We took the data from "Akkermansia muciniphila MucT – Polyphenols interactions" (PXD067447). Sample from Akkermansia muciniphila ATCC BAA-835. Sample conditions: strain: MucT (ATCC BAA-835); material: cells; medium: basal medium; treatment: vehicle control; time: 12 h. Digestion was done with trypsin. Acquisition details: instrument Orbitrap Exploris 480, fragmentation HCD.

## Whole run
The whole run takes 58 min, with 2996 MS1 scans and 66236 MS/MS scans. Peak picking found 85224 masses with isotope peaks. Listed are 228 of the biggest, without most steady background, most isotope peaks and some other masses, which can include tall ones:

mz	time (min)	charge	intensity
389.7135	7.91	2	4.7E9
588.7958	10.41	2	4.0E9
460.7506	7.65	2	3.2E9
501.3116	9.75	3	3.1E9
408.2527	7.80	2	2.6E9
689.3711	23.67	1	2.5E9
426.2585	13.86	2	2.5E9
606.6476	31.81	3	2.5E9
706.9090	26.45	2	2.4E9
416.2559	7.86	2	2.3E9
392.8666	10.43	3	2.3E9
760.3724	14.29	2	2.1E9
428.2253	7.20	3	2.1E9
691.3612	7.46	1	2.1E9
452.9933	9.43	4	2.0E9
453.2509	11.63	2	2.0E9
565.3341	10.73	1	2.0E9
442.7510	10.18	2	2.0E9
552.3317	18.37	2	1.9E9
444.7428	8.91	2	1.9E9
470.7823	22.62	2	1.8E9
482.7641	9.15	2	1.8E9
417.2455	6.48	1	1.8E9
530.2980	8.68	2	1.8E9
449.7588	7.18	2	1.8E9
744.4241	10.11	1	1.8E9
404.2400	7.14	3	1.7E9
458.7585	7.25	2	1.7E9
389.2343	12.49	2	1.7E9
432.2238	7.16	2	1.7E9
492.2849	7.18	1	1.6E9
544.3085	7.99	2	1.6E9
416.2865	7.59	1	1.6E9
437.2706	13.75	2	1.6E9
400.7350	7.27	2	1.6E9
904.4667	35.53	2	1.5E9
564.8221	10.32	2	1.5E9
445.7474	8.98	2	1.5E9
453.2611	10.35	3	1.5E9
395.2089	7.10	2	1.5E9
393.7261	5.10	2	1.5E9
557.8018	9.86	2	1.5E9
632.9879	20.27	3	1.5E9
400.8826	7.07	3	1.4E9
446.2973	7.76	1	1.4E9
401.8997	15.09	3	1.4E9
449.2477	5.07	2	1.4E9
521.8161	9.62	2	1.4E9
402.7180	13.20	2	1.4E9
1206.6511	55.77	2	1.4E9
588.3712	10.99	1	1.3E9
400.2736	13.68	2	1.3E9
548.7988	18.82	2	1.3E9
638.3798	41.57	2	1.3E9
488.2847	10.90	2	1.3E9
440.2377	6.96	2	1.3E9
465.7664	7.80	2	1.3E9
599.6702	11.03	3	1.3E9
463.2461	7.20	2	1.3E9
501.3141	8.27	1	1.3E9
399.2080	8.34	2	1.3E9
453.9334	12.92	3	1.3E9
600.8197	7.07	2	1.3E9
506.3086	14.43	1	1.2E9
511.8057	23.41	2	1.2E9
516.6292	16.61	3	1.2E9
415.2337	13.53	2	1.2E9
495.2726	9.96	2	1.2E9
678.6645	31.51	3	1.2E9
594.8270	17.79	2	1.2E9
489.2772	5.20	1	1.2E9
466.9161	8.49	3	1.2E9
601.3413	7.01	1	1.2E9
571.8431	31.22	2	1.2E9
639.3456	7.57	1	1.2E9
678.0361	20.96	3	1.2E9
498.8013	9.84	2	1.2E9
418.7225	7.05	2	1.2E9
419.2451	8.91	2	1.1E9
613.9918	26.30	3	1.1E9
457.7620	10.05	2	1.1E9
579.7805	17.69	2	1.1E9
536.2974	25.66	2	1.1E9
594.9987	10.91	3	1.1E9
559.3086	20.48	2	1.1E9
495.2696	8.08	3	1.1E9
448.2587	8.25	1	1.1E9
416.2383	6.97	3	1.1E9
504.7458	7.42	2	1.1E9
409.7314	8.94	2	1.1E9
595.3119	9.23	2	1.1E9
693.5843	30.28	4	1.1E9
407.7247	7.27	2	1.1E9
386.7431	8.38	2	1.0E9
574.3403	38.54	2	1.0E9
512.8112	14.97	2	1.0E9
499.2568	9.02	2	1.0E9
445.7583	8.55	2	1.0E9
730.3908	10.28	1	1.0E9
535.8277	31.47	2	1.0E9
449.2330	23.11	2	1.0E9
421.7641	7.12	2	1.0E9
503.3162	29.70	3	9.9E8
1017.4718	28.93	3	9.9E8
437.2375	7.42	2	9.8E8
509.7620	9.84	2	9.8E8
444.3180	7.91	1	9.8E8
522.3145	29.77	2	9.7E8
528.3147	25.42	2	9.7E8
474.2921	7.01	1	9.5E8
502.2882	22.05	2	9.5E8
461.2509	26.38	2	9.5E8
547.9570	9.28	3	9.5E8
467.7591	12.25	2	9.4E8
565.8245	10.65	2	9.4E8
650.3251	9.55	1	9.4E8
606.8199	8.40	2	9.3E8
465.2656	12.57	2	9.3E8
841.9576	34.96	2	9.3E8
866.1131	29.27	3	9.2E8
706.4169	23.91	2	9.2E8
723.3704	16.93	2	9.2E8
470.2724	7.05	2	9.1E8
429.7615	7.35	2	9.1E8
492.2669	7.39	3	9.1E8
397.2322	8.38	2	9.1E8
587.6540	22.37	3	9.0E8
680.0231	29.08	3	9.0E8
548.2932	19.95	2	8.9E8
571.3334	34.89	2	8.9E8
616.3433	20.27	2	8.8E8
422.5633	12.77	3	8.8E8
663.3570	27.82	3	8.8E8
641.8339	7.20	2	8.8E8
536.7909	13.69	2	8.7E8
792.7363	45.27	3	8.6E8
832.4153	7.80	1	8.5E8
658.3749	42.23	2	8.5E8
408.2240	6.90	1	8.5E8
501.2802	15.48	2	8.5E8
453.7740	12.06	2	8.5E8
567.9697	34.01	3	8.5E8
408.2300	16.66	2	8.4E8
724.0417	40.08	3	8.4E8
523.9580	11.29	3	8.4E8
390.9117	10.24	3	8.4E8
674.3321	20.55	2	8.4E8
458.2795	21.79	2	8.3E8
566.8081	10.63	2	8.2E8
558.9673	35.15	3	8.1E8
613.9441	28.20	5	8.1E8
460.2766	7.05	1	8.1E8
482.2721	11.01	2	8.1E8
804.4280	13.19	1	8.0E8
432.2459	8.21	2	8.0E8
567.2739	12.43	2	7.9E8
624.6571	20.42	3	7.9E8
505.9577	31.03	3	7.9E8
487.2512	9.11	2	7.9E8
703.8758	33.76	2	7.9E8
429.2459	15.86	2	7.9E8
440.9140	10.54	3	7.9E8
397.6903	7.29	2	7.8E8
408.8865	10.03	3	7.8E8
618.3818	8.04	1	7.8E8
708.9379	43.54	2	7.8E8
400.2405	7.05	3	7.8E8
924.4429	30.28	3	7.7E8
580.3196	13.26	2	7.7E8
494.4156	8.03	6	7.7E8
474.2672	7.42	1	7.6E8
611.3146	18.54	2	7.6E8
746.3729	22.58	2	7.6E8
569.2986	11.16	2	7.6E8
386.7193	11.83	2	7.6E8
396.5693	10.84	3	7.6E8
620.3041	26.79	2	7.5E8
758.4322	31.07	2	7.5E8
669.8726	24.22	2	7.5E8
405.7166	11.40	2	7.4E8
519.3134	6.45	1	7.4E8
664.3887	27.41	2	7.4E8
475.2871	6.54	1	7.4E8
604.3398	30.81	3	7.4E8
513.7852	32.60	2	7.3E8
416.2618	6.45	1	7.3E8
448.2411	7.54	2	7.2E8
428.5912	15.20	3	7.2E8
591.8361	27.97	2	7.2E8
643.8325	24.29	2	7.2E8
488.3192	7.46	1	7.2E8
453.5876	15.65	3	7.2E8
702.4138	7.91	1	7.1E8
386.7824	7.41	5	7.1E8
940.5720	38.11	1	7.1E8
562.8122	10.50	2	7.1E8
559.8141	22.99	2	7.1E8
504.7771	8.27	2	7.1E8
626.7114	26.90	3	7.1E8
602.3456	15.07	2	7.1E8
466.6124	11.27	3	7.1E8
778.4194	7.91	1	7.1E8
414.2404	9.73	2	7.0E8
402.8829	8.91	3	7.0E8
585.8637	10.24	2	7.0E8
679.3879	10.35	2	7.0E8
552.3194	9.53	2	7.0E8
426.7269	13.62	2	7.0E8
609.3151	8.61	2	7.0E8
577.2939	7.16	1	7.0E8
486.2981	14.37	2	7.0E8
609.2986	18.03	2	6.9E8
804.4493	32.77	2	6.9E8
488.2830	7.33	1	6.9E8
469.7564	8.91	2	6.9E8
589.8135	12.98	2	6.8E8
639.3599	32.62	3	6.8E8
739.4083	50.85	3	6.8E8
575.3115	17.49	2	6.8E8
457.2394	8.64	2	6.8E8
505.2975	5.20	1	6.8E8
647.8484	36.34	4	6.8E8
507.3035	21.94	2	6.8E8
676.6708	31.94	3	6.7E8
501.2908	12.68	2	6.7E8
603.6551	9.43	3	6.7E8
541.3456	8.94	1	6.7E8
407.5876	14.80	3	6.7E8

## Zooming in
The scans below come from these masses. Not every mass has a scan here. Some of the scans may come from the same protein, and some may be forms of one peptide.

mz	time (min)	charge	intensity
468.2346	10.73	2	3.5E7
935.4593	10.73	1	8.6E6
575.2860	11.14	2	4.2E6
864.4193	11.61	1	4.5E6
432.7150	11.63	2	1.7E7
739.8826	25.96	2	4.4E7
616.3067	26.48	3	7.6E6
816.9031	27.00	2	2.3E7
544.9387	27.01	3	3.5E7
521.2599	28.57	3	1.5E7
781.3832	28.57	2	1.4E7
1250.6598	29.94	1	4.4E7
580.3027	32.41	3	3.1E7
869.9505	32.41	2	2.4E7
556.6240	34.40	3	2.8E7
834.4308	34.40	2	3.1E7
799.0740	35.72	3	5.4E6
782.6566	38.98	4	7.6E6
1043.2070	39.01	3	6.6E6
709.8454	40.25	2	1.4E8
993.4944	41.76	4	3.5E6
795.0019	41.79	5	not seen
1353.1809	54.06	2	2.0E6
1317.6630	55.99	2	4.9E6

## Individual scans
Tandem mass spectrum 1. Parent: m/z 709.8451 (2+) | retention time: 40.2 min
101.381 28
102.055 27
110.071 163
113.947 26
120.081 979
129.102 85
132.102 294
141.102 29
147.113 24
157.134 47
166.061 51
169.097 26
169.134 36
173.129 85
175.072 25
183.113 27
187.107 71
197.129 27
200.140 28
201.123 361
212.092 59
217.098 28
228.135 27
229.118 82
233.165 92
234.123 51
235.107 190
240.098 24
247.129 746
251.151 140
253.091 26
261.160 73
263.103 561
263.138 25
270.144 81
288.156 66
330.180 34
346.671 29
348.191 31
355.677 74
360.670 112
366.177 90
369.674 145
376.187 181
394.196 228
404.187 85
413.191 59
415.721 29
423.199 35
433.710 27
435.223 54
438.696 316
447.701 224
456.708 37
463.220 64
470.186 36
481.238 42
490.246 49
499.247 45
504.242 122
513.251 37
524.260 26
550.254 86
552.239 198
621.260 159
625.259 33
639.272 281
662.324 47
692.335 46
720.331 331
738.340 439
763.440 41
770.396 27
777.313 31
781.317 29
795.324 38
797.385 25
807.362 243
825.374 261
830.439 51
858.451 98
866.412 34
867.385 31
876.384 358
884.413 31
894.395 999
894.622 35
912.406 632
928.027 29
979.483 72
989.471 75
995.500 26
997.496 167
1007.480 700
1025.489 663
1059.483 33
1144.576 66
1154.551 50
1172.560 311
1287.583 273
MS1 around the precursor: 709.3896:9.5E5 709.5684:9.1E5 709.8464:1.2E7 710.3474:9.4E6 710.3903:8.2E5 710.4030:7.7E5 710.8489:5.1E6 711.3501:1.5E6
Fragment annotation:
- y1, 132.102
- y2, 247.129
- y3, 394.196
- b2, 251.151
- b3, 366.177
- b4, 423.199
- b5, 552.239
- b6, 639.272
- b7, 738.340
- b7++, 369.674
- b8, 825.374
- b8++, 413.191
- b9, 912.406
- b9++, 456.708
- b10, 1025.489
- b10++, 513.251
- b11, 1172.560
- b12, 1287.583
- y2-H2O, 229.118
- y3-H2O, 376.187
- b6-H2O, 621.260
- b7-H2O, 720.331
- b7-H2O++, 360.670
- b8-H2O, 807.362
- b8-H2O++, 404.187
- b9-H2O, 894.395
- b9-H2O++, 447.701
- b10-H2O, 1007.480
- b10-H2O++, 504.242
- b11-H2O, 1154.551
- a9, 884.413
- a10, 997.496
- int(SV-H2O), 169.097
- int(SL-CO), 173.129
- int(SS), 175.072
- int(SL-H2O), 183.113
- int(SV), 187.107
- int(SL), 201.123
- int(LF-CO), 233.165
- int(FD-CO), 235.107
- int(HD), 253.091
- int(LF), 261.160
- int(FD), 263.103
- int(SSL-H2O), 270.144
- int(SSL), 288.156
- int(SLF-H2O), 330.180
- int(SLF), 348.191
- int(SSLF), 435.223
- int(SLFD), 463.220
- imm(E), 102.055
- imm(H), 110.071
- imm(F), 120.081
Hits:
#1 IHDGESVSSLFDI: very high

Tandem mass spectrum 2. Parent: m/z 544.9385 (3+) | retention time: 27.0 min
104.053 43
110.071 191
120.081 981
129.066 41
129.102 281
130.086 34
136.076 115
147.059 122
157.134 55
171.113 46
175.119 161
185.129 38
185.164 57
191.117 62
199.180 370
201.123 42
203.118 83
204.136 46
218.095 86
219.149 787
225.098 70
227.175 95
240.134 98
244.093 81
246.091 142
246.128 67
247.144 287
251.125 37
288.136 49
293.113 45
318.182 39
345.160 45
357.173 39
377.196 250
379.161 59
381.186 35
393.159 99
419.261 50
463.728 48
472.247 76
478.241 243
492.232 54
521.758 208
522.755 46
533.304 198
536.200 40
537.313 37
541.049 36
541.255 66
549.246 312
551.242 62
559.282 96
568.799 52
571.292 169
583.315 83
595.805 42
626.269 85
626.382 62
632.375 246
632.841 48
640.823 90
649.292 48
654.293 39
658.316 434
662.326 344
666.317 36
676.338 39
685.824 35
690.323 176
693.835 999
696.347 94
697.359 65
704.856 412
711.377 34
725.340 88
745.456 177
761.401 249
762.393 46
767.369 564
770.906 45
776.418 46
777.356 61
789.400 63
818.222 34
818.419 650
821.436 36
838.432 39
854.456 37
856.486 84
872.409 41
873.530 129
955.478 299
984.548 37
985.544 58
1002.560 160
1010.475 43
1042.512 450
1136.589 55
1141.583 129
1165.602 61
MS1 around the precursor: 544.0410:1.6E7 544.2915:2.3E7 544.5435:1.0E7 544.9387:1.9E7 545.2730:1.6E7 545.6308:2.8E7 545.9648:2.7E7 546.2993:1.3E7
Fragment annotation:
- y1, 175.119
- y3, 377.196
- y5, 549.246
- y6, 662.326
- y7, 761.401
- y8, 818.419
- y9, 955.478
- y9++, 478.241
- y10, 1042.512
- y10++, 521.758
- y12++, 658.316
- y13++, 693.835
- y14++, 767.369
- b2, 247.144
- b3, 318.182
- b4, 492.232
- b8, 872.409
- b11, 1141.583
- b11++, 571.292
- a2, 219.149
- int(LG), 171.113
- int(AC[Propionamide]-CO), 218.095
- int(SH), 225.098
- int(AC[Propionamide]), 246.091
- int(AC[Propionamide]V), 345.160
- int(VSHG), 381.186
- int(FAC[Propionamide]), 393.159
- imm(M), 104.053
- imm(H), 110.071
- imm(F), 120.081
Hits:
#1 VFAC[Propionamide]VSHGVLGDMAR: moderate

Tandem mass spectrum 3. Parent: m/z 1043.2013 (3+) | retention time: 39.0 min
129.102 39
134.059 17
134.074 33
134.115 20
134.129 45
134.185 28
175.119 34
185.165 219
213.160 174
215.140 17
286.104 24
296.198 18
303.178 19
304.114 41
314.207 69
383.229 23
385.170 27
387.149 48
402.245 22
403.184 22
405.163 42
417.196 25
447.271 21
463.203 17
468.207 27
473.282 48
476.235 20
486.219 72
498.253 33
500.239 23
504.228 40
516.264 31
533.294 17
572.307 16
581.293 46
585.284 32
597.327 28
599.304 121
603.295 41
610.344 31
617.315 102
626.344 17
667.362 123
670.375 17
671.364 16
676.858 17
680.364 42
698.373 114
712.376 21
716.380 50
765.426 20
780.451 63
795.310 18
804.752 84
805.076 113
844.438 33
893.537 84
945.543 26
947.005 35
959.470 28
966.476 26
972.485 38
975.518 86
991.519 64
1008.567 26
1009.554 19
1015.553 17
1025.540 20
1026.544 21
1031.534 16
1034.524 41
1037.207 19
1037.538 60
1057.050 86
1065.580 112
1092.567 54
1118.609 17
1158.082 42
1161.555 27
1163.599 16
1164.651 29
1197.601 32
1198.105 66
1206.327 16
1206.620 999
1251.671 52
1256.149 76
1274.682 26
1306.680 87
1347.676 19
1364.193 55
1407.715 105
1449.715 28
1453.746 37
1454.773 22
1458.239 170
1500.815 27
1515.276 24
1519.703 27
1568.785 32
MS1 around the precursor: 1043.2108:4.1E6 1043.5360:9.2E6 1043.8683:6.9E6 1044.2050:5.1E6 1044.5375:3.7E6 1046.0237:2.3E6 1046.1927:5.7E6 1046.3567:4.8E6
Fragment annotation:
- y1, 175.119
- y2, 303.178
- y3, 402.245
- y4, 473.282
- y5, 610.344
- y6, 667.362
- y7, 780.451
- y8, 893.537
- y8++, 447.271
- y9, 1008.567
- y10, 1065.580
- y10++, 533.294
- y11, 1164.651
- y12, 1251.671
- y12++, 626.344
- y14, 1453.746
- y15, 1568.785
- y18++, 947.005
- y19++, 975.518
- y20++, 1057.050
- y21++, 1092.567
- y22++, 1158.082
- y23++, 1206.620
- y24++, 1256.149
- y25++, 1306.680
- y26++, 1364.193
- y27++, 1407.715
- y28++, 1458.239
- y28+++, 972.485
- b2, 213.160
- b3, 314.207
- b5, 516.264
- b6, 617.315
- b7, 716.380
- y9-NH3, 991.519
- y23-H2O++, 1197.601
- y23-NH3++, 1198.105
- y28-NH3++, 1449.715
- b3-H2O, 296.198
- b4-H2O, 383.229
- b5-H2O, 498.253
- b6-H2O, 599.304
- b7-H2O, 698.373
- a2, 185.165
- prec-H2O+++, 1037.207
- prec-NH3+++, 1037.538
- int(LT), 215.140
- int(TSD-H2O), 286.104
- int(TSD), 304.114
- int(SDTV), 403.184
- int(TSDT), 405.163
- int(LTSD), 417.196
- int(PMAY), 463.203
Hits:
#1 VLTSDTVPMAYGPKVDCVSVGDLLGHAVQR: very high

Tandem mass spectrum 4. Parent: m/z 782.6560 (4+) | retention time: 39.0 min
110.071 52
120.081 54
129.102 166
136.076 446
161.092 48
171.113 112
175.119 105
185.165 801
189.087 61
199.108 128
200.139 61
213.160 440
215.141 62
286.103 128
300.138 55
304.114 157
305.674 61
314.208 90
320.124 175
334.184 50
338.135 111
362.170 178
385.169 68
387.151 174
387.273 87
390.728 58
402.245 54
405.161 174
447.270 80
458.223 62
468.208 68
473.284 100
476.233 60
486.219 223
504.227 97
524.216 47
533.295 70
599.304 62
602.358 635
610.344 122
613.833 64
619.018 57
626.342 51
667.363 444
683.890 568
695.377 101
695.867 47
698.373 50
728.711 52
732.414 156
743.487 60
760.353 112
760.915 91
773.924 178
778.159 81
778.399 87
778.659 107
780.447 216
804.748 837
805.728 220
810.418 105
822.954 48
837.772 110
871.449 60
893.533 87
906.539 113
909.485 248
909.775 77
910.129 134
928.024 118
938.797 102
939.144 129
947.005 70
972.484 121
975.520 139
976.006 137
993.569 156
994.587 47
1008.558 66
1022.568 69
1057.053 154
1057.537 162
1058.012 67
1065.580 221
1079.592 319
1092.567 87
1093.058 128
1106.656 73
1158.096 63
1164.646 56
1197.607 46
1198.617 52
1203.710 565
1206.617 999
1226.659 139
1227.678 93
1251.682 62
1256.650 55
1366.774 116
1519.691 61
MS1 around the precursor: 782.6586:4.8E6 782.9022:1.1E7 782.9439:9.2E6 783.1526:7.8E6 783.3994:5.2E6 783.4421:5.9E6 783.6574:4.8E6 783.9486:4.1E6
Same neutral mass as scan 3, in a different charge state and at about the same time. Shared peaks include that scan's y12++, y18++, y19++, y20++, y21++, y22++, y23++ and y28+++.
Fragment annotation:
- y1, 175.119
- y3, 402.245
- y4, 473.284
- y5, 610.344
- y5++, 305.674
- y6, 667.363
- y6++, 334.184
- y7, 780.447
- y7++, 390.728
- y8, 893.533
- y8++, 447.270
- y9, 1008.558
- y10, 1065.580
- y10++, 533.295
- y11, 1164.646
- y12, 1251.682
- y12++, 626.342
- y18++, 947.005
- y19++, 975.520
- y20++, 1057.053
- y21++, 1092.567
- y21+++, 728.711
- y22++, 1158.096
- y23++, 1206.617
- y23+++, 804.748
- y24+++, 837.772
- y25+++, 871.449
- y27+++, 938.797
- y28+++, 972.484
- b2, 213.160
- b3, 314.208
- y23-H2O++, 1197.607
- b6-H2O, 599.304
- b7-H2O, 698.373
- a2, 185.165
- prec-H2O++++, 778.159
- prec-NH3++++, 778.399
- int(TS-CO), 161.092
- int(LG), 171.113
- int(TS), 189.087
- int(LT), 215.141
- int(TSD-H2O), 286.103
- int(PMA), 300.138
- int(TSD), 304.114
- int(TSDT), 405.161
- imm(H), 110.071
- imm(Y), 136.076
Hits:
#1 VLTSDTVPMAYGPKVDCVSVGDLLGHAVQR: very high
Probably co-isolated: TPYPLSYLKDVIR, 2+, precursor 782.94. Ions: b2 199.108, b3 362.170, y3 387.273, y7 906.539, y8 993.569, y9 1106.656, y10 1203.710, y11 1366.774

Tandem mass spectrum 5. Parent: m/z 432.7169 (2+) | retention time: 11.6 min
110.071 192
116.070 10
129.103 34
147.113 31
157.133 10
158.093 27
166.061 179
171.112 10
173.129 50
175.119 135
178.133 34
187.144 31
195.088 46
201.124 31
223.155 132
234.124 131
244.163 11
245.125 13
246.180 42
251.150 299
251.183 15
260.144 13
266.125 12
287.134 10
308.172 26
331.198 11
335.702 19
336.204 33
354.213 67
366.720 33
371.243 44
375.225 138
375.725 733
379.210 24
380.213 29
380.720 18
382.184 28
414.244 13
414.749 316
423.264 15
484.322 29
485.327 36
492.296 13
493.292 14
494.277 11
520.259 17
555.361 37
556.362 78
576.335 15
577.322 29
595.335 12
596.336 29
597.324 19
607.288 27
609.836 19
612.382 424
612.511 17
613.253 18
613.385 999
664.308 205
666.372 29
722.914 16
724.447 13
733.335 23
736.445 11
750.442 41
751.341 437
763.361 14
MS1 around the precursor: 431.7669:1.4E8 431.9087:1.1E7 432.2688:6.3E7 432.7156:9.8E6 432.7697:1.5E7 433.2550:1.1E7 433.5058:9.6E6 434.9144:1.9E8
Fragment annotation:
- y1, 175.119
- y4, 520.259
- y5, 607.288
- y6, 664.308
- y7, 751.341
- b2, 201.124
- y1-NH3, 158.093
- y2-NH3, 287.134
- y7-H2O, 733.335
- a2, 173.129
Hits:
#1 ISGSCIER: very high
Probably co-isolated: LHGALPVR, 2+, precursor 431.77. Ions: b2 251.150, b3 308.172, y3 371.243, b4 379.210, y4 484.322, b5 492.296, y5 555.361, y6 612.382

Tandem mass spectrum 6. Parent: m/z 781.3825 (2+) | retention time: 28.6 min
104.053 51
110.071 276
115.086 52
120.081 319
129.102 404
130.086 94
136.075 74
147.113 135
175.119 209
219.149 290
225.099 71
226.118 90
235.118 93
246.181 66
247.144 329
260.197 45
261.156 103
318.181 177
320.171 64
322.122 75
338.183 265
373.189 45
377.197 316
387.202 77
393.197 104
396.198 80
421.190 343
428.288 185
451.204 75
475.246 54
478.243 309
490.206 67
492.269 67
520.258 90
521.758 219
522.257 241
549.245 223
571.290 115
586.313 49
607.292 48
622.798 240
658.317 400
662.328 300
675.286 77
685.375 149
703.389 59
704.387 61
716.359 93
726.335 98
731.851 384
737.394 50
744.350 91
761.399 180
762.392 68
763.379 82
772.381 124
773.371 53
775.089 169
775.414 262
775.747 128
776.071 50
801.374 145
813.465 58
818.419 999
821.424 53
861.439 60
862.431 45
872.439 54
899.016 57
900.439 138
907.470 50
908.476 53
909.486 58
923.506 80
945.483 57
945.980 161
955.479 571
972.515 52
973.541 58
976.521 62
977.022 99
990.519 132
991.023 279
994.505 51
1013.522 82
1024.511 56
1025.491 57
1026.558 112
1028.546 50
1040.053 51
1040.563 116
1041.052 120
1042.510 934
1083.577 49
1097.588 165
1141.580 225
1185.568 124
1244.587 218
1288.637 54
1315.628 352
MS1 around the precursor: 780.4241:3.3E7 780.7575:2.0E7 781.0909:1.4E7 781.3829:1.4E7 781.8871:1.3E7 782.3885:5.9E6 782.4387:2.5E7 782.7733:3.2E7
Fragment annotation:
- y1, 175.119
- y3, 377.197
- y5, 549.245
- y6, 662.328
- y7, 761.399
- y8, 818.419
- y9, 955.479
- y9++, 478.243
- y10, 1042.510
- y10++, 521.758
- y11, 1141.580
- y11++, 571.290
- y12, 1244.587
- y12++, 622.798
- y13, 1315.628
- y13++, 658.317
- y14++, 731.851
- b2, 247.144
- b3, 318.181
- b4, 421.190
- b5, 520.258
- b6, 607.292
- b7, 744.350
- b8, 801.374
- b9, 900.439
- b10, 1013.522
- b12, 1185.568
- y10-NH3, 1025.491
- b7-H2O, 726.335
- a2, 219.149
- a4, 393.197
- a7, 716.359
- a8, 773.371
- prec-H2O++, 772.381
- int(SH), 225.099
- int(FAC), 322.122
- imm(M), 104.053
- imm(H), 110.071
- imm(F), 120.081
- y10++ isotope, 522.257
Hits:
#1 VFACVSHGVLGDMAR: very high

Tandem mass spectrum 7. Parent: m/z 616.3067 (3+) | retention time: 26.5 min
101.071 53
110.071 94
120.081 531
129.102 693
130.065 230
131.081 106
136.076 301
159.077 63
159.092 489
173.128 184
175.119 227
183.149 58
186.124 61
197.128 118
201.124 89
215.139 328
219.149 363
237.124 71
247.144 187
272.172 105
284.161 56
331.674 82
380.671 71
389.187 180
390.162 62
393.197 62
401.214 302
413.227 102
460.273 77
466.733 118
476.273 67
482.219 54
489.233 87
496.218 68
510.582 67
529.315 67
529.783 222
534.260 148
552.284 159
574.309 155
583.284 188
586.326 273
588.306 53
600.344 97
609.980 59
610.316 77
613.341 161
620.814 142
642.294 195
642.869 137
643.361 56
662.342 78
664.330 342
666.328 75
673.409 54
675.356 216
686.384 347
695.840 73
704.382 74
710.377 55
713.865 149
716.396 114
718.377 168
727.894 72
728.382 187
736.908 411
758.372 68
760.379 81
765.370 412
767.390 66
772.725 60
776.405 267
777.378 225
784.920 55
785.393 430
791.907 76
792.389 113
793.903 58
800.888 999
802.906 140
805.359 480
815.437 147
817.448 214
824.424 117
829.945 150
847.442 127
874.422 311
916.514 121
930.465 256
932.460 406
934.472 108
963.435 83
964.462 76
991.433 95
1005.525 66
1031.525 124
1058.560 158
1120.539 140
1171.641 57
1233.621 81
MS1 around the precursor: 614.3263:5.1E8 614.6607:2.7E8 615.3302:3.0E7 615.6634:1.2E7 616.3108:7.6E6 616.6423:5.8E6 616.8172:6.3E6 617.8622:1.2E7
Relative to scan 6, this peptide measures about 285.15 Da heavier. Recurring here: that scan's b2 and y1. Moved by the same mass, divided by the ion's charge: scan 6's y3 to 662.342 (y5 here), y9++ to 620.814 (y11++ here), y10++ to 664.330 (y12++ here), y11++ to 713.865 (y13++ here), y12++ to 765.370 (y14++ here).
Fragment annotation:
- y1, 175.119
- y5, 662.342
- y5++, 331.674
- y6++, 389.187
- y10++, 552.284
- y11++, 620.814
- y12++, 664.330
- y13++, 713.865
- y14++, 765.370
- y14+++, 510.582
- y15++, 800.888
- y15+++, 534.260
- y16++, 874.422
- y16+++, 583.284
- b2, 247.144
- y6-NH3++, 380.671
- a2, 219.149
- imm(H), 110.071
- imm(F), 120.081
Hits:
#1 VFACVSHGVLGDMARER: very high

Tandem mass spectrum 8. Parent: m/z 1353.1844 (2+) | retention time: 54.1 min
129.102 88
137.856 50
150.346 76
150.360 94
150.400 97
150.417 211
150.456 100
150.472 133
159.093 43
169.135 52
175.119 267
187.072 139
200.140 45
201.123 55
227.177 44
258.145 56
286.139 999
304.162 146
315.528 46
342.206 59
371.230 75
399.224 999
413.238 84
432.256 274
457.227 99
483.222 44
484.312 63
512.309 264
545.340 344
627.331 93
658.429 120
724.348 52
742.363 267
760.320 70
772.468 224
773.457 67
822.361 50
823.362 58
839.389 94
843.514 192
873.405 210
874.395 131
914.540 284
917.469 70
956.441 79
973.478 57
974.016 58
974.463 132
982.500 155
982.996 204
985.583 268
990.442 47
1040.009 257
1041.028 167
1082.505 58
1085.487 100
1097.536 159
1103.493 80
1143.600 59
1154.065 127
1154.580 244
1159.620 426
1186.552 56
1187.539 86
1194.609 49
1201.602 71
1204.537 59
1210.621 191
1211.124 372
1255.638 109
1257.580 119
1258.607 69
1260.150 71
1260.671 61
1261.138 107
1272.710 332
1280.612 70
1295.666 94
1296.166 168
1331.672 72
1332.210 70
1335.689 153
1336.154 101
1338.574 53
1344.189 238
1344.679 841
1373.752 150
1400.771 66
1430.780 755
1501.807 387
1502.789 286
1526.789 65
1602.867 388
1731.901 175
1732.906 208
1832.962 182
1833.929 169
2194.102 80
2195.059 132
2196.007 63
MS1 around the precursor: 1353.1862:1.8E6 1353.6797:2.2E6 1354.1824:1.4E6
Fragment annotation:
- y1, 175.119
- y2, 304.162
- y3, 432.256
- y4, 545.340
- y5, 658.429
- y6, 772.468
- y7, 843.514
- y8, 914.540
- y9, 985.583
- y10, 1159.620
- y11, 1272.710
- y12, 1373.752
- y13, 1430.780
- y14, 1501.807
- y15, 1602.867
- y16, 1731.901
- y17, 1832.962
- y18++, 982.500
- y19++, 1040.009
- y20++, 1097.536
- y21++, 1154.065
- y22++, 1210.621
- y23++, 1260.150
- y24++, 1295.666
- b2, 187.072
- b3, 286.139
- b4, 399.224
- b5, 512.309
- b6, 627.331
- b7, 742.363
- b8, 873.405
- b9, 974.463
- b10, 1103.493
- b11, 1204.537
- b23++, 1201.602
- b7-H2O, 724.348
- b9-H2O, 956.441
- b10-H2O, 1085.487
- b12-H2O, 1257.580
- a3, 258.145
- a4, 371.230
- a5, 484.312
- prec-H2O++, 1344.189
- prec-NH3++, 1344.679
- int(LI), 227.177
- int(LID), 342.206
- int(LIDD), 457.227
- y18++ isotope, 982.996
- y22++ isotope, 1211.124
- y24++ isotope, 1296.166
- y16 isotope, 1732.906
Hits:
#1 DAVLIDDMTETAGTLC[Propionamide]AAANILKER: high

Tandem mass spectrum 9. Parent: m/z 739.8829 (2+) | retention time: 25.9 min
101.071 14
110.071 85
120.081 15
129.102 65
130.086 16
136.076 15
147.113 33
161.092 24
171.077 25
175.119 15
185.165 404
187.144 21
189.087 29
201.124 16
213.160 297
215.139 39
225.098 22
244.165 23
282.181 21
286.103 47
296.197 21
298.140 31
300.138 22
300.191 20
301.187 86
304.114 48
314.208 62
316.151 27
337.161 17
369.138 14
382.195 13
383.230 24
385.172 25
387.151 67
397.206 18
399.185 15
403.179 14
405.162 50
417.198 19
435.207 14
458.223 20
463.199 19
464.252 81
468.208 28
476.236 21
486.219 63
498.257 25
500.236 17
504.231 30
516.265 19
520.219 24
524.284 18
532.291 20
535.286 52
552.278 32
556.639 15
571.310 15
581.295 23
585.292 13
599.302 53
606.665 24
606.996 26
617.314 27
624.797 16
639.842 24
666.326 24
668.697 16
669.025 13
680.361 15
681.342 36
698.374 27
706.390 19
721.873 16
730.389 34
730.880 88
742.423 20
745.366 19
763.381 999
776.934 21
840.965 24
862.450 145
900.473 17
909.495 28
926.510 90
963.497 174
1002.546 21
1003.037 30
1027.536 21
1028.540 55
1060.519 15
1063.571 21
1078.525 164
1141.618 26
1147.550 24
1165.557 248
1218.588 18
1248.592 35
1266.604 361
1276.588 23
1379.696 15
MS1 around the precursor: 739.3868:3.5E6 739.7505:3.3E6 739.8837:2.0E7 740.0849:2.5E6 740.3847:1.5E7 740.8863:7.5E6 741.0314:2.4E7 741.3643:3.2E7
Relative to scan 3, the neutral mass is about 1648.83 Da lighter. Shared peaks include scan 3's b2, b3, b5 and b6. Shifted by that mass, divided by the ion's charge: scan 3's y23++ to 382.195 (y7++ here).
Fragment annotation:
- y1, 147.113
- y2, 244.165
- y3, 301.187
- y4, 464.252
- y5, 535.286
- y6, 666.326
- y7, 763.381
- y7++, 382.195
- y8, 862.450
- y9, 963.497
- y10, 1078.525
- y11, 1165.557
- y12, 1266.604
- y13, 1379.696
- b2, 213.160
- b3, 314.208
- b5, 516.265
- b6, 617.314
- y1-H2O, 129.102
- y1-NH3, 130.086
- y10-H2O, 1060.519
- y11-H2O, 1147.550
- y12-H2O, 1248.592
- y12-H2O++, 624.797
- y13-H2O++, 681.342
- b3-H2O, 296.197
- b4-H2O, 383.230
- b5-H2O, 498.257
- b6-H2O, 599.302
- b7-H2O, 698.374
- a2, 185.165
- prec-H2O++, 730.880
- int(TS-CO), 161.092
- int(TS-H2O), 171.077
- int(LT-CO), 187.144
- int(TS), 189.087
- int(TV), 201.124
- int(LT), 215.139
- int(TSD-H2O), 286.103
- int(DTV-H2O), 298.140
- int(PMA), 300.138
- int(TSD), 304.114
- int(DTV), 316.151
- int(SDTV), 403.179
- int(TSDT), 405.162
- int(LTSD), 417.198
- int(PMAY), 463.199
- int(PMAYG), 520.219
- imm(Y), 136.076
Hits:
#1 VLTSDTVPMAYGPK: very high

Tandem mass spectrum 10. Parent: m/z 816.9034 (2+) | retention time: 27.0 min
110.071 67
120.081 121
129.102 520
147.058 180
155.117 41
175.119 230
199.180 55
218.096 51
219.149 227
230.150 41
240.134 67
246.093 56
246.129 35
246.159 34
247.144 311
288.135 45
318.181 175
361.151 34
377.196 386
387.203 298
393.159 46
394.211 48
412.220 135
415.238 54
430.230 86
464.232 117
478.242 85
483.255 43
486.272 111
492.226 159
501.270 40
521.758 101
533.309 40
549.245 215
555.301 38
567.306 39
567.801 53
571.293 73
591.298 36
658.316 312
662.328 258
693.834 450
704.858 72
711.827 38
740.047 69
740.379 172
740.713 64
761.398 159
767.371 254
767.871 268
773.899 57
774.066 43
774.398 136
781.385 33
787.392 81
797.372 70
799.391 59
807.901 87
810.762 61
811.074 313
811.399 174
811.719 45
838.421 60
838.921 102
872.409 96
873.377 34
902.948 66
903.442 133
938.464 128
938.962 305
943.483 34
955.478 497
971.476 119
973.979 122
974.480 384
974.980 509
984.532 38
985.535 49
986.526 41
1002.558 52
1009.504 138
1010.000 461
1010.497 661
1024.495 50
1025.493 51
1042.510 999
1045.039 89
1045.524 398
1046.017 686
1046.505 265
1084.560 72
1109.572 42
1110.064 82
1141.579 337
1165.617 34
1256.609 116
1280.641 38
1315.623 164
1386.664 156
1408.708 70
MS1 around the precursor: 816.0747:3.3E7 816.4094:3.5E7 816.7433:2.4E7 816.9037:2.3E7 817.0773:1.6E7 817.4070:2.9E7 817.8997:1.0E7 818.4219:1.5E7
Compared with scan 6, the neutral mass is about 71.04 Da heavier. Shared peaks include that scan's y3, y5, y6, y7, y9, y9++, y10 and y10++. Moved by the same mass: scan 6's b4 to 492.226, b5 to 591.298, b8 to 872.409, b9 to 971.476, b10 to 1084.560.
Fragment annotation:
- y1, 175.119
- y2, 246.159
- y3, 377.196
- y5, 549.245
- y6, 662.328
- y7, 761.398
- y9, 955.478
- y9++, 478.242
- y10, 1042.510
- y10++, 521.758
- y12, 1315.623
- y12++, 658.316
- y13, 1386.664
- y13++, 693.834
- y14++, 767.371
- b2, 247.144
- b3, 318.181
- b4, 492.226
- b5, 591.298
- b8, 872.409
- b9, 971.476
- b10, 1084.560
- b11, 1141.579
- b11++, 571.293
- b12, 1256.609
- y10-H2O, 1024.495
- b7-H2O, 797.372
- a2, 219.149
- a4, 464.232
- a9, 943.483
- prec-H2O++, 807.901
- int(FAC[Propionamide]), 393.159
- imm(H), 110.071
- imm(F), 120.081
- y14++ isotope, 767.871
- y10-H2O isotope, 1025.493
Hits:
#1 VFAC[Propionamide]VSHGVLGDMAR: moderate

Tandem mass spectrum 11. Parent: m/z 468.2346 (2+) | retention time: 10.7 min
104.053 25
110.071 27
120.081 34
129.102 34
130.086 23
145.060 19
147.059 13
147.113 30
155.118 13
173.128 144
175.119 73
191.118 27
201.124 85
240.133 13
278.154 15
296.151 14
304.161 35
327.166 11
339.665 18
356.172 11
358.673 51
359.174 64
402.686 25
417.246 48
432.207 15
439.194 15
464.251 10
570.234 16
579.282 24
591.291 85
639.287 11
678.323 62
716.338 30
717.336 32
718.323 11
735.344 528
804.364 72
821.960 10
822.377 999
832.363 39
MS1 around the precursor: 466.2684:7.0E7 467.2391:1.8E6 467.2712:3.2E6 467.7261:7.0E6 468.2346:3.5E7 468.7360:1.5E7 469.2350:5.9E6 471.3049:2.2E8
Relative to scan 5, the neutral mass is about 71.04 Da heavier. Recurring here: scan 5's b2 and y1. Shifted by that mass: scan 5's y4 to 591.291, y5 to 678.323, y6 to 735.344, y7 to 822.377.
Fragment annotation:
- y1, 175.119
- y2, 304.161
- y3, 417.246
- y4, 591.291
- y4++, 296.151
- y5, 678.323
- y5++, 339.665
- y6, 735.344
- y7, 822.377
- b2, 201.124
- y6-H2O, 717.336
- y6-NH3, 718.323
- y6-H2O++, 359.174
- y7-H2O, 804.364
- y7-H2O++, 402.686
- b3-H2O, 240.133
- b4-H2O, 327.166
- a2, 173.128
- int(SG), 145.060
Hits:
#1 ISGSC[Propionamide]IER: high

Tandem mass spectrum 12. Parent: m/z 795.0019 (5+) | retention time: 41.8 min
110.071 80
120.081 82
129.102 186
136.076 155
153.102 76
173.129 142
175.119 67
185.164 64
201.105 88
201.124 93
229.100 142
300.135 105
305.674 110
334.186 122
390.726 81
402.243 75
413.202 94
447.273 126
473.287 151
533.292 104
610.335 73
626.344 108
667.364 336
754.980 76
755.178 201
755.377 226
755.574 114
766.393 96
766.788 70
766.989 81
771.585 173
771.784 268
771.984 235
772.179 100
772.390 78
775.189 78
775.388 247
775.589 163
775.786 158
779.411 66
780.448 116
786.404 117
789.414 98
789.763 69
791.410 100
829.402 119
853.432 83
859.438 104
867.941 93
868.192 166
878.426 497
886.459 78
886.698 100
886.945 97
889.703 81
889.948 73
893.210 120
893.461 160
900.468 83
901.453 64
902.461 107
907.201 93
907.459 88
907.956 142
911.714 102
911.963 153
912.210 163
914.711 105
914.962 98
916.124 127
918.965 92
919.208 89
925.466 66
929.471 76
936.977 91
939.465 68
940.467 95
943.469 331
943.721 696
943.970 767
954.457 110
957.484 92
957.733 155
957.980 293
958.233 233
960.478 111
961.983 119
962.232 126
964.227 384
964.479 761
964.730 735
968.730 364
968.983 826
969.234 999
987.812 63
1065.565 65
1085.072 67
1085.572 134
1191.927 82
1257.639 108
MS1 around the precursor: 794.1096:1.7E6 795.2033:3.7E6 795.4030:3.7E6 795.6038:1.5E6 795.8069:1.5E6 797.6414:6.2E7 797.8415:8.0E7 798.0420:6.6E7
Fragment annotation:
- y1, 175.119
- y3, 402.243
- y4, 473.287
- y5, 610.335
- y5++, 305.674
- y6, 667.364
- y6++, 334.186
- y7, 780.448
- y7++, 390.726
- y8++, 447.273
- y10, 1065.565
- y10++, 533.292
- y12++, 626.344
- y36+++, 1257.639
- y36^5, 754.980
- b2, 201.124
- b15++, 772.390
- b26+++, 907.459
- y17-NH3++, 889.948
- b8-NH3, 829.402
- a2, 173.129
- prec-H2O^5, 791.410
- imm(H), 110.071
- imm(Y), 136.076
- y36^5 isotope, 755.178
- y36^5 2nd isotope, 755.377
- y36^5 3rd isotope, 755.574
Hits:
#1 ISGSCIERVLTSDT[Dehydrated]VPM[Oxidation]AYGPKVDCVSVGDLLGHAVQR: very low
#2 ISGSCIERVLT[Dehydrated]SDTVPM[Oxidation]AYGPKVDCVSVGDLLGHAVQR: very low
#3 ISGSCIERVLTS[Dehydrated]DTVPM[Oxidation]AYGPKVDCVSVGDLLGHAVQR: very low
These differ only in where the modification sits.

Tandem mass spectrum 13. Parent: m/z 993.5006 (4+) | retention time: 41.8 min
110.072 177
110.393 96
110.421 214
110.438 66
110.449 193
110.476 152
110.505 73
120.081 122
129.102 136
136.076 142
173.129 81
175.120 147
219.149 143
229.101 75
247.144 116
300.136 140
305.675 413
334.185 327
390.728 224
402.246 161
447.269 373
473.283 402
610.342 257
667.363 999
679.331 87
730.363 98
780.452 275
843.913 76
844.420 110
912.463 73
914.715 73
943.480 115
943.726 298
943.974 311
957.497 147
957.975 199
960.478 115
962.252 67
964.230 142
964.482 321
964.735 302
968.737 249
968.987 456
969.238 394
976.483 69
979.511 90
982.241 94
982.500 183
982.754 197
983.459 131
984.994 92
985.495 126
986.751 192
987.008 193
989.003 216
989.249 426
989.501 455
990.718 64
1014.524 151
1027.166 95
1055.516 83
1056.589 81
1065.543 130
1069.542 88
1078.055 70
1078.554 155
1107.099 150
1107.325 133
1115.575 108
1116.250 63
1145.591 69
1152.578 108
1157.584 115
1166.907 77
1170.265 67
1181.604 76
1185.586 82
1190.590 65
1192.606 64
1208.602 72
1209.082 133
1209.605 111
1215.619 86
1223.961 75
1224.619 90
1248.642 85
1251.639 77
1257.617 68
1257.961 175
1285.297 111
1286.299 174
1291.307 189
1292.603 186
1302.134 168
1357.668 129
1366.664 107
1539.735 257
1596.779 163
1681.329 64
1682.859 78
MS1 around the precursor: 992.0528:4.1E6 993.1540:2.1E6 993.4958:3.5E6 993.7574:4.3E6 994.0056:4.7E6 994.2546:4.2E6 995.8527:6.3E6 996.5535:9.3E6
Fragment annotation: no ion series assigned
Hits: unassigned

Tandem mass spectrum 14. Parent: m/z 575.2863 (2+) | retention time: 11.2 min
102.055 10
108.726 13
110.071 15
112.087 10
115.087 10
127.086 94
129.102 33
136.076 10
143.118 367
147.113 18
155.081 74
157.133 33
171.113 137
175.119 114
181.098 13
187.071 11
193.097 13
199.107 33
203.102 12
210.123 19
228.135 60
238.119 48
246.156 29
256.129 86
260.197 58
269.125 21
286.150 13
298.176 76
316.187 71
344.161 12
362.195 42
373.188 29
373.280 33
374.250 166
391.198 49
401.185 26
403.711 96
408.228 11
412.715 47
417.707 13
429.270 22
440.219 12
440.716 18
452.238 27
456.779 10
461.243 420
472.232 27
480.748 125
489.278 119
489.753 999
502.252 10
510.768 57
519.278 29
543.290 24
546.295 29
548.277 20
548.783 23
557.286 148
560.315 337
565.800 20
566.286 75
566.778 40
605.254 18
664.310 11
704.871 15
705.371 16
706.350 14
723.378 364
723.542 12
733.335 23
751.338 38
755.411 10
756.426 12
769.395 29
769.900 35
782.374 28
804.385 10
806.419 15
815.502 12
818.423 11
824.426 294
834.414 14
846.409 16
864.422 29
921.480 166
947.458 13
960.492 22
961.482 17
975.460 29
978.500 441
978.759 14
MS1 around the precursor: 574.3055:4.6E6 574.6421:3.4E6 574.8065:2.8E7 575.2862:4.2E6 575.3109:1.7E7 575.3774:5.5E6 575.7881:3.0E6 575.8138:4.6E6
Against scan 5, this peptide measures about 285.14 Da heavier. Recurring here: that scan's y1, y6 and y7.
Fragment annotation:
- y1, 175.119
- y6, 664.310
- y7, 751.338
- y8, 864.422
- y9++, 510.768
- b2, 286.150
- b5, 543.290
- b7, 733.335
- b8, 846.409
- b9, 975.460
- y4-H2O, 502.252
- b2-NH3, 269.125
- a1, 102.055
- a8, 818.423
- a9, 947.458
- prec-H2O++, 566.286
- prec-NH3++, 566.778
- imm(R-NH3), 112.087
Hits:
#1 ERISGSCIER: high
Probably co-isolated: GIGPTYADKAR, 2+, precursor 574.81. Ions: b2 171.113, b3 228.135, y2 246.156, y3 374.250, y4 489.278, y5 560.315, y6 723.378, y7 824.426, y8 921.480, y9 978.500

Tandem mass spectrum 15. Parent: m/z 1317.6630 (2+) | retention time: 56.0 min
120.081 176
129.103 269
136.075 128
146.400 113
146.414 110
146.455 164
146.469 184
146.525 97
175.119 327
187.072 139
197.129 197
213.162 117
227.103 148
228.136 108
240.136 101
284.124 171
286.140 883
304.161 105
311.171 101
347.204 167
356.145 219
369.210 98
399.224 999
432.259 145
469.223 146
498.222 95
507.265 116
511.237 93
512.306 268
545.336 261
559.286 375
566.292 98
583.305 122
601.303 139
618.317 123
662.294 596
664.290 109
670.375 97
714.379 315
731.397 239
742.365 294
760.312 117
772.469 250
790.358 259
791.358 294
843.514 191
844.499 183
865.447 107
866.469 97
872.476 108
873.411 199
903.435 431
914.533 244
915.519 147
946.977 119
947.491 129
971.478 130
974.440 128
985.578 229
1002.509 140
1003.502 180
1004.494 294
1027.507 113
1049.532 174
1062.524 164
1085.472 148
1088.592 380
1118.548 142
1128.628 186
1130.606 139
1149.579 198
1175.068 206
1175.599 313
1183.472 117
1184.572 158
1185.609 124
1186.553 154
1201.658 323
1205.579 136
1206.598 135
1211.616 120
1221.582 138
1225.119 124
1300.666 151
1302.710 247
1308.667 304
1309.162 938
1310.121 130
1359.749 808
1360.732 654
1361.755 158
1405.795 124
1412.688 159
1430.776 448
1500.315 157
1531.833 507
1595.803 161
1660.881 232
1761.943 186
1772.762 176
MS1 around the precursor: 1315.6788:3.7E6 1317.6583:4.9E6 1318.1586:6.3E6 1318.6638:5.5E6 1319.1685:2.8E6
Against scan 8, this peptide measures about 71.04 Da lighter. Recurring here: that scan's y1, y2, y3, y4, y6, y7, y8 and y9. Shifted by that mass: that scan's y10 to 1088.592, y11 to 1201.658, y12 to 1302.710, y13 to 1359.749, y14 to 1430.776.
Fragment annotation:
- y1, 175.119
- y2, 304.161
- y3, 432.259
- y4, 545.336
- y6, 772.469
- y7, 843.514
- y8, 914.533
- y9, 985.578
- y10, 1088.592
- y11, 1201.658
- y12, 1302.710
- y13, 1359.749
- y14, 1430.776
- y15, 1531.833
- y16, 1660.881
- y17, 1761.943
- y18++, 946.977
- y19++, 1004.494
- y21++, 1118.548
- b2, 187.072
- b3, 286.140
- b4, 399.224
- b5, 512.306
- b7, 742.365
- b8, 873.411
- b9, 974.440
- b10-H2O, 1085.472
- b11-H2O, 1186.553
- b24-H2O++, 1221.582
- prec-H2O++, 1308.667
- prec-NH3++, 1309.162
- int(VL), 213.162
- int(NI), 228.136
Hits:
#1 DAVLIDDMTETAGTLCAAANILKER: very high

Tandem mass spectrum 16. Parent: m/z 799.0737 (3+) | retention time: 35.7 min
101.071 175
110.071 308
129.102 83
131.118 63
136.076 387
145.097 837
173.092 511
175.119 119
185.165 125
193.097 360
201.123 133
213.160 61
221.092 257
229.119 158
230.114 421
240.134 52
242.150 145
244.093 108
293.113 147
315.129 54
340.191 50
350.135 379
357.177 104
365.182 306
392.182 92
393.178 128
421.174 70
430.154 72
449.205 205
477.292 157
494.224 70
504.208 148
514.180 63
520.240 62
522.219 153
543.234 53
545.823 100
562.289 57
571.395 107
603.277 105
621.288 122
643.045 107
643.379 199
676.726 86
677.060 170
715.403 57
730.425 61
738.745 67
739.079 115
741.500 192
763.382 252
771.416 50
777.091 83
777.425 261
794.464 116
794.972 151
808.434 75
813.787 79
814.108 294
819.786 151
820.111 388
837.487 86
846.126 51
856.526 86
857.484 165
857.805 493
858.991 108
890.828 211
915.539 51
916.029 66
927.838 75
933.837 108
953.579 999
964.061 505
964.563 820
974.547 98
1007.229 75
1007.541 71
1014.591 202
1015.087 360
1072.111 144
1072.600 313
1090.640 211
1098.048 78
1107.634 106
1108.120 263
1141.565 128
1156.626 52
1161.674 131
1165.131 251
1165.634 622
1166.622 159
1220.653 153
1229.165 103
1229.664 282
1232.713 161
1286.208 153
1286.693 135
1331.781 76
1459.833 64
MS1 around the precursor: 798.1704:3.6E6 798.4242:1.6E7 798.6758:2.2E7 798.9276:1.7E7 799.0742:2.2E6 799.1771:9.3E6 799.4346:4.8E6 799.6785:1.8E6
Fragment annotation: no ion series assigned
Hits: no peptide assigned

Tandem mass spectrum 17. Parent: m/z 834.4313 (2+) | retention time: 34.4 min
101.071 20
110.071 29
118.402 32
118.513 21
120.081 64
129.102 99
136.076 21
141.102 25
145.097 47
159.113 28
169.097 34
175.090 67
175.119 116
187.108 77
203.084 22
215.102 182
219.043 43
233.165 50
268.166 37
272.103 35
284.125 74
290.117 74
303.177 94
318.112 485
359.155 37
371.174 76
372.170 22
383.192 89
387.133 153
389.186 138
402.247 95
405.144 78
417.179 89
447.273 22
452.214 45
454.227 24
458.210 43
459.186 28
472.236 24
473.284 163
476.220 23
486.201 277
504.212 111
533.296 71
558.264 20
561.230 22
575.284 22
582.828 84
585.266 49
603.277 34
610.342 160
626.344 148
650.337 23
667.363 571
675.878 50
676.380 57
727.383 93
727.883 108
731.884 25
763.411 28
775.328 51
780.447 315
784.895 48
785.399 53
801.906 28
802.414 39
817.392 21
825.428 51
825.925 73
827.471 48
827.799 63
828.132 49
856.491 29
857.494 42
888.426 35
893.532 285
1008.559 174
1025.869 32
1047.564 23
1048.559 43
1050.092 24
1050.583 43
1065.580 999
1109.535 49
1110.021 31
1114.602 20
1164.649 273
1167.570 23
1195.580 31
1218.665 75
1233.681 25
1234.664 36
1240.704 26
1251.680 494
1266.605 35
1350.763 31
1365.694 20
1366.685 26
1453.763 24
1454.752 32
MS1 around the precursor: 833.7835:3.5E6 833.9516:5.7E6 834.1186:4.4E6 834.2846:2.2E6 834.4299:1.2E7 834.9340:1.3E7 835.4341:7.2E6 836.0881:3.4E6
Compared with scan 3, the neutral mass is about 1459.73 Da lighter. The peaks in common include that scan's y8++, y9, y10, y10++, y11, y12, y12++ and y14.
Fragment annotation:
- y1, 175.119
- y2, 303.177
- y3, 402.247
- y4, 473.284
- y5, 610.342
- y6, 667.363
- y7, 780.447
- y8, 893.532
- y8++, 447.273
- y9, 1008.559
- y10, 1065.580
- y10++, 533.296
- y11, 1164.649
- y11++, 582.828
- y12, 1251.680
- y12++, 626.344
- y13++, 675.878
- y14, 1453.763
- y14++, 727.383
- y15++, 784.895
- b2, 215.102
- b3, 318.112
- b4, 417.179
- b5, 504.212
- b6, 603.277
- b8, 775.328
- b12, 1195.580
- b13, 1266.605
- b14, 1365.694
- y6-NH3, 650.337
- y10-H2O, 1047.564
- y10-NH3, 1048.559
- y12-H2O, 1233.681
- y12-NH3, 1234.664
- b5-H2O, 486.201
- b6-H2O, 585.266
- a2, 187.108
- a3, 290.117
- a4, 389.186
- a5, 476.220
- a6, 575.284
- prec-H2O++, 825.428
- prec-NH3++, 825.925
- int(CV-CO), 175.090
- int(CV), 203.084
- int(DC), 219.043
- int(SVGD), 359.155
- int(DCVS), 405.144
- imm(Q), 101.071
- imm(H), 110.071
- y13++ isotope, 676.380
- y14++ isotope, 727.883
- y15++ isotope, 785.399
Hits:
#1 VDCVSVGDLLGHAVQR: very high

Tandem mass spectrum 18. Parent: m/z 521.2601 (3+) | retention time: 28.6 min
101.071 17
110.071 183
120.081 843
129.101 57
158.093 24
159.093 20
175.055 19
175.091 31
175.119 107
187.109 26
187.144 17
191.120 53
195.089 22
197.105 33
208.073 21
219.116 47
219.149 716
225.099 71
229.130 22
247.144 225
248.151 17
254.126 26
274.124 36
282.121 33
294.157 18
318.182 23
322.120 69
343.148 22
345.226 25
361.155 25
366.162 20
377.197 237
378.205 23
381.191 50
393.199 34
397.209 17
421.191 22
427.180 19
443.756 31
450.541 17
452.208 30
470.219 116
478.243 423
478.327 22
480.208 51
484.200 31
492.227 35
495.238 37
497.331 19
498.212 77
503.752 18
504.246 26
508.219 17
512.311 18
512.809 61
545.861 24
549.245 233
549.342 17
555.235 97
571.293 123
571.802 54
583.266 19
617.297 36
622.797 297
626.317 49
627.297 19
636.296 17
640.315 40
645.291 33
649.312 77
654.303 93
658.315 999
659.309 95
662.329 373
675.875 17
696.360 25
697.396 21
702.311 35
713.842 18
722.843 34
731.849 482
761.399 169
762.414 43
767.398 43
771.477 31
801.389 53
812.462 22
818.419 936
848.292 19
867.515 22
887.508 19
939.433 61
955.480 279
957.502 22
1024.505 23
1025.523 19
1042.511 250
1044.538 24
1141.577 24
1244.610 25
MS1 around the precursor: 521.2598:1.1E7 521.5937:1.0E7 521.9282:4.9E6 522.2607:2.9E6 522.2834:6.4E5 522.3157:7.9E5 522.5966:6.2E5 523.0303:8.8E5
Same neutral mass as scan 6, at another charge and at about the same time. Shared peaks include scan 6's y9, y9++, y10, y11, y11++, y12++, y13++ and y14++.
Fragment annotation:
- y1, 175.119
- y3, 377.197
- y4, 492.227
- y5, 549.245
- y6, 662.329
- y7, 761.399
- y8, 818.419
- y9, 955.480
- y9++, 478.243
- y10, 1042.511
- y11, 1141.577
- y11++, 571.293
- y12++, 622.797
- y13++, 658.315
- y14++, 731.849
- b2, 247.144
- b3, 318.182
- b4, 421.191
- y1-NH3, 158.093
- y8-NH3, 801.389
- y10-H2O, 1024.505
- y13-H2O++, 649.312
- y14-H2O++, 722.843
- a2, 219.149
- a4, 393.199
- int(AC), 175.055
- int(VS), 187.109
- int(HG), 195.089
- int(SH-CO), 197.105
- int(SH), 225.099
- int(ACV), 274.124
- int(SHG), 282.121
- int(HGV), 294.157
- int(FAC), 322.120
- int(ACVS), 361.155
- int(VSHG), 381.191
- imm(H), 110.071
- imm(F), 120.081
Hits:
#1 VFACVSHGVLGDMAR: very high

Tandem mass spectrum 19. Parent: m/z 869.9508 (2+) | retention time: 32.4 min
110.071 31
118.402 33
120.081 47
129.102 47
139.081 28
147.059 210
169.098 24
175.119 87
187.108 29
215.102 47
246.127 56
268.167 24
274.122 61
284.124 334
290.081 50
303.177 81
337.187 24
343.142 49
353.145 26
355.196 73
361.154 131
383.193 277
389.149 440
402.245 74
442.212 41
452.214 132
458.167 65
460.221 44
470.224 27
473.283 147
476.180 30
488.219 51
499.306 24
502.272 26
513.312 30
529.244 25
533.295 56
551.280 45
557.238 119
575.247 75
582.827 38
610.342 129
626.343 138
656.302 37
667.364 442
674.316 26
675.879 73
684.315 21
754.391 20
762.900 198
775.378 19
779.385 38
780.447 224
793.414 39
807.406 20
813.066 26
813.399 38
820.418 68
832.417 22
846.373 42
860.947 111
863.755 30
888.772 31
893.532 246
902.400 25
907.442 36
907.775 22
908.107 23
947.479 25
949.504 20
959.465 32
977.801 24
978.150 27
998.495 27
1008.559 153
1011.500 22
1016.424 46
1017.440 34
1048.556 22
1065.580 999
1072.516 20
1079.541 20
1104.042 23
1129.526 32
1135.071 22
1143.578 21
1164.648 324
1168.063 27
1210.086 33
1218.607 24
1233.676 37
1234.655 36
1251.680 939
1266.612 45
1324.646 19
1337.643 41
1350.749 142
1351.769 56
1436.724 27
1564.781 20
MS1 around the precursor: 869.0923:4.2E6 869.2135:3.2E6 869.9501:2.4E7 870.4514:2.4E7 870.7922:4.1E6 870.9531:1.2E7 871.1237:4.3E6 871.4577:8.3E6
Compared with scan 17, this peptide measures about 71.04 Da heavier. Shared peaks include scan 17's y9, y10, y10++, y11, y11++, y12, y12++ and y13++. Shifted by that mass: scan 17's b3 to 389.149, b4 to 488.219, b5 to 575.247, b6 to 674.316, b8 to 846.373.
Fragment annotation:
- y1, 175.119
- y2, 303.177
- y3, 402.245
- y4, 473.283
- y5, 610.342
- y6, 667.364
- y7, 780.447
- y8, 893.532
- y9, 1008.559
- y10, 1065.580
- y10++, 533.295
- y11, 1164.648
- y11++, 582.827
- y12, 1251.680
- y12++, 626.343
- y13, 1350.749
- y13++, 675.879
- y14++, 762.900
- y15++, 820.418
- b2, 215.102
- b3, 389.149
- b4, 488.219
- b5, 575.247
- b6, 674.316
- b8, 846.373
- b12, 1266.612
- b13, 1337.643
- b14, 1436.724
- b15, 1564.781
- y10-NH3, 1048.556
- y12-H2O, 1233.676
- y12-NH3, 1234.655
- y14-NH3++, 754.391
- b5-H2O, 557.238
- b6-H2O, 656.302
- a2, 187.108
- a3, 361.154
- a4, 460.221
- prec-H2O++, 860.947
- int(C[Propionamide]V-CO), 246.127
- int(C[Propionamide]V), 274.122
- int(DC[Propionamide]), 290.081
- int(DC[Propionamide]VS), 476.180
- imm(H), 110.071
Hits:
#1 VDC[Propionamide]VSVGDLLGHAVQR: high

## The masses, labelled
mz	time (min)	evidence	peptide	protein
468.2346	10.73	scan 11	ISGSC[Propionamide]IER	prs
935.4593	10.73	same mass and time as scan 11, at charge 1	ISGSC[Propionamide]IER	prs
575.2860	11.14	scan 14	ERISGSCIER	prs
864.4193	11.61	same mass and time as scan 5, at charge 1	ISGSCIER	prs
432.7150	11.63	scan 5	ISGSCIER	prs
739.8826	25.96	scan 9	VLTSDTVPMAYGPK	prs
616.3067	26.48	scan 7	VFACVSHGVLGDMARER	prs
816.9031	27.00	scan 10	VFAC[Propionamide]VSHGVLGDMAR (uncertain)	prs, if the peptide is right
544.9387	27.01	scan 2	VFAC[Propionamide]VSHGVLGDMAR (uncertain)	prs, if the peptide is right
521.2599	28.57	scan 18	VFACVSHGVLGDMAR	prs
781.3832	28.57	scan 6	VFACVSHGVLGDMAR	prs
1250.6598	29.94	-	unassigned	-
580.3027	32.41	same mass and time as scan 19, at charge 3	VDC[Propionamide]VSVGDLLGHAVQR	prs
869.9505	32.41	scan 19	VDC[Propionamide]VSVGDLLGHAVQR	prs
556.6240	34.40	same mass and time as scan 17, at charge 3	VDCVSVGDLLGHAVQR	prs
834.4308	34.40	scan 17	VDCVSVGDLLGHAVQR	prs
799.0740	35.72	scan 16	unassigned	-
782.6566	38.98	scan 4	VLTSDTVPMAYGPKVDCVSVGDLLGHAVQR	prs
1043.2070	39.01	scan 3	VLTSDTVPMAYGPKVDCVSVGDLLGHAVQR	prs
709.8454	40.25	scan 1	IHDGESVSSLFDI	prs
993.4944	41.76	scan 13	unassigned	-
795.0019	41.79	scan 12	ISGSCIERVLTSDT[Dehydrated]VPM[Oxidation]AYGPKVDCVSVGDLLGHAVQR (only a guess)	prs, if the peptide is right
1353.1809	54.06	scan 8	DAVLIDDMTETAGTLC[Propionamide]AAANILKER	prs
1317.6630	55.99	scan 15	DAVLIDDMTETAGTLCAAANILKER	prs

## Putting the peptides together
- Scans 1, 3, 4, 5, 6, 7, 8, 9, 11, 14, 15, 17, 18 and 19: 9 peptides of Ribose-phosphate pyrophosphokinase (prs, B2UL20). These scans cover residues 213-237 and 242-309 of its 309 residues. Scans 2, 10 and 12 may belong here too.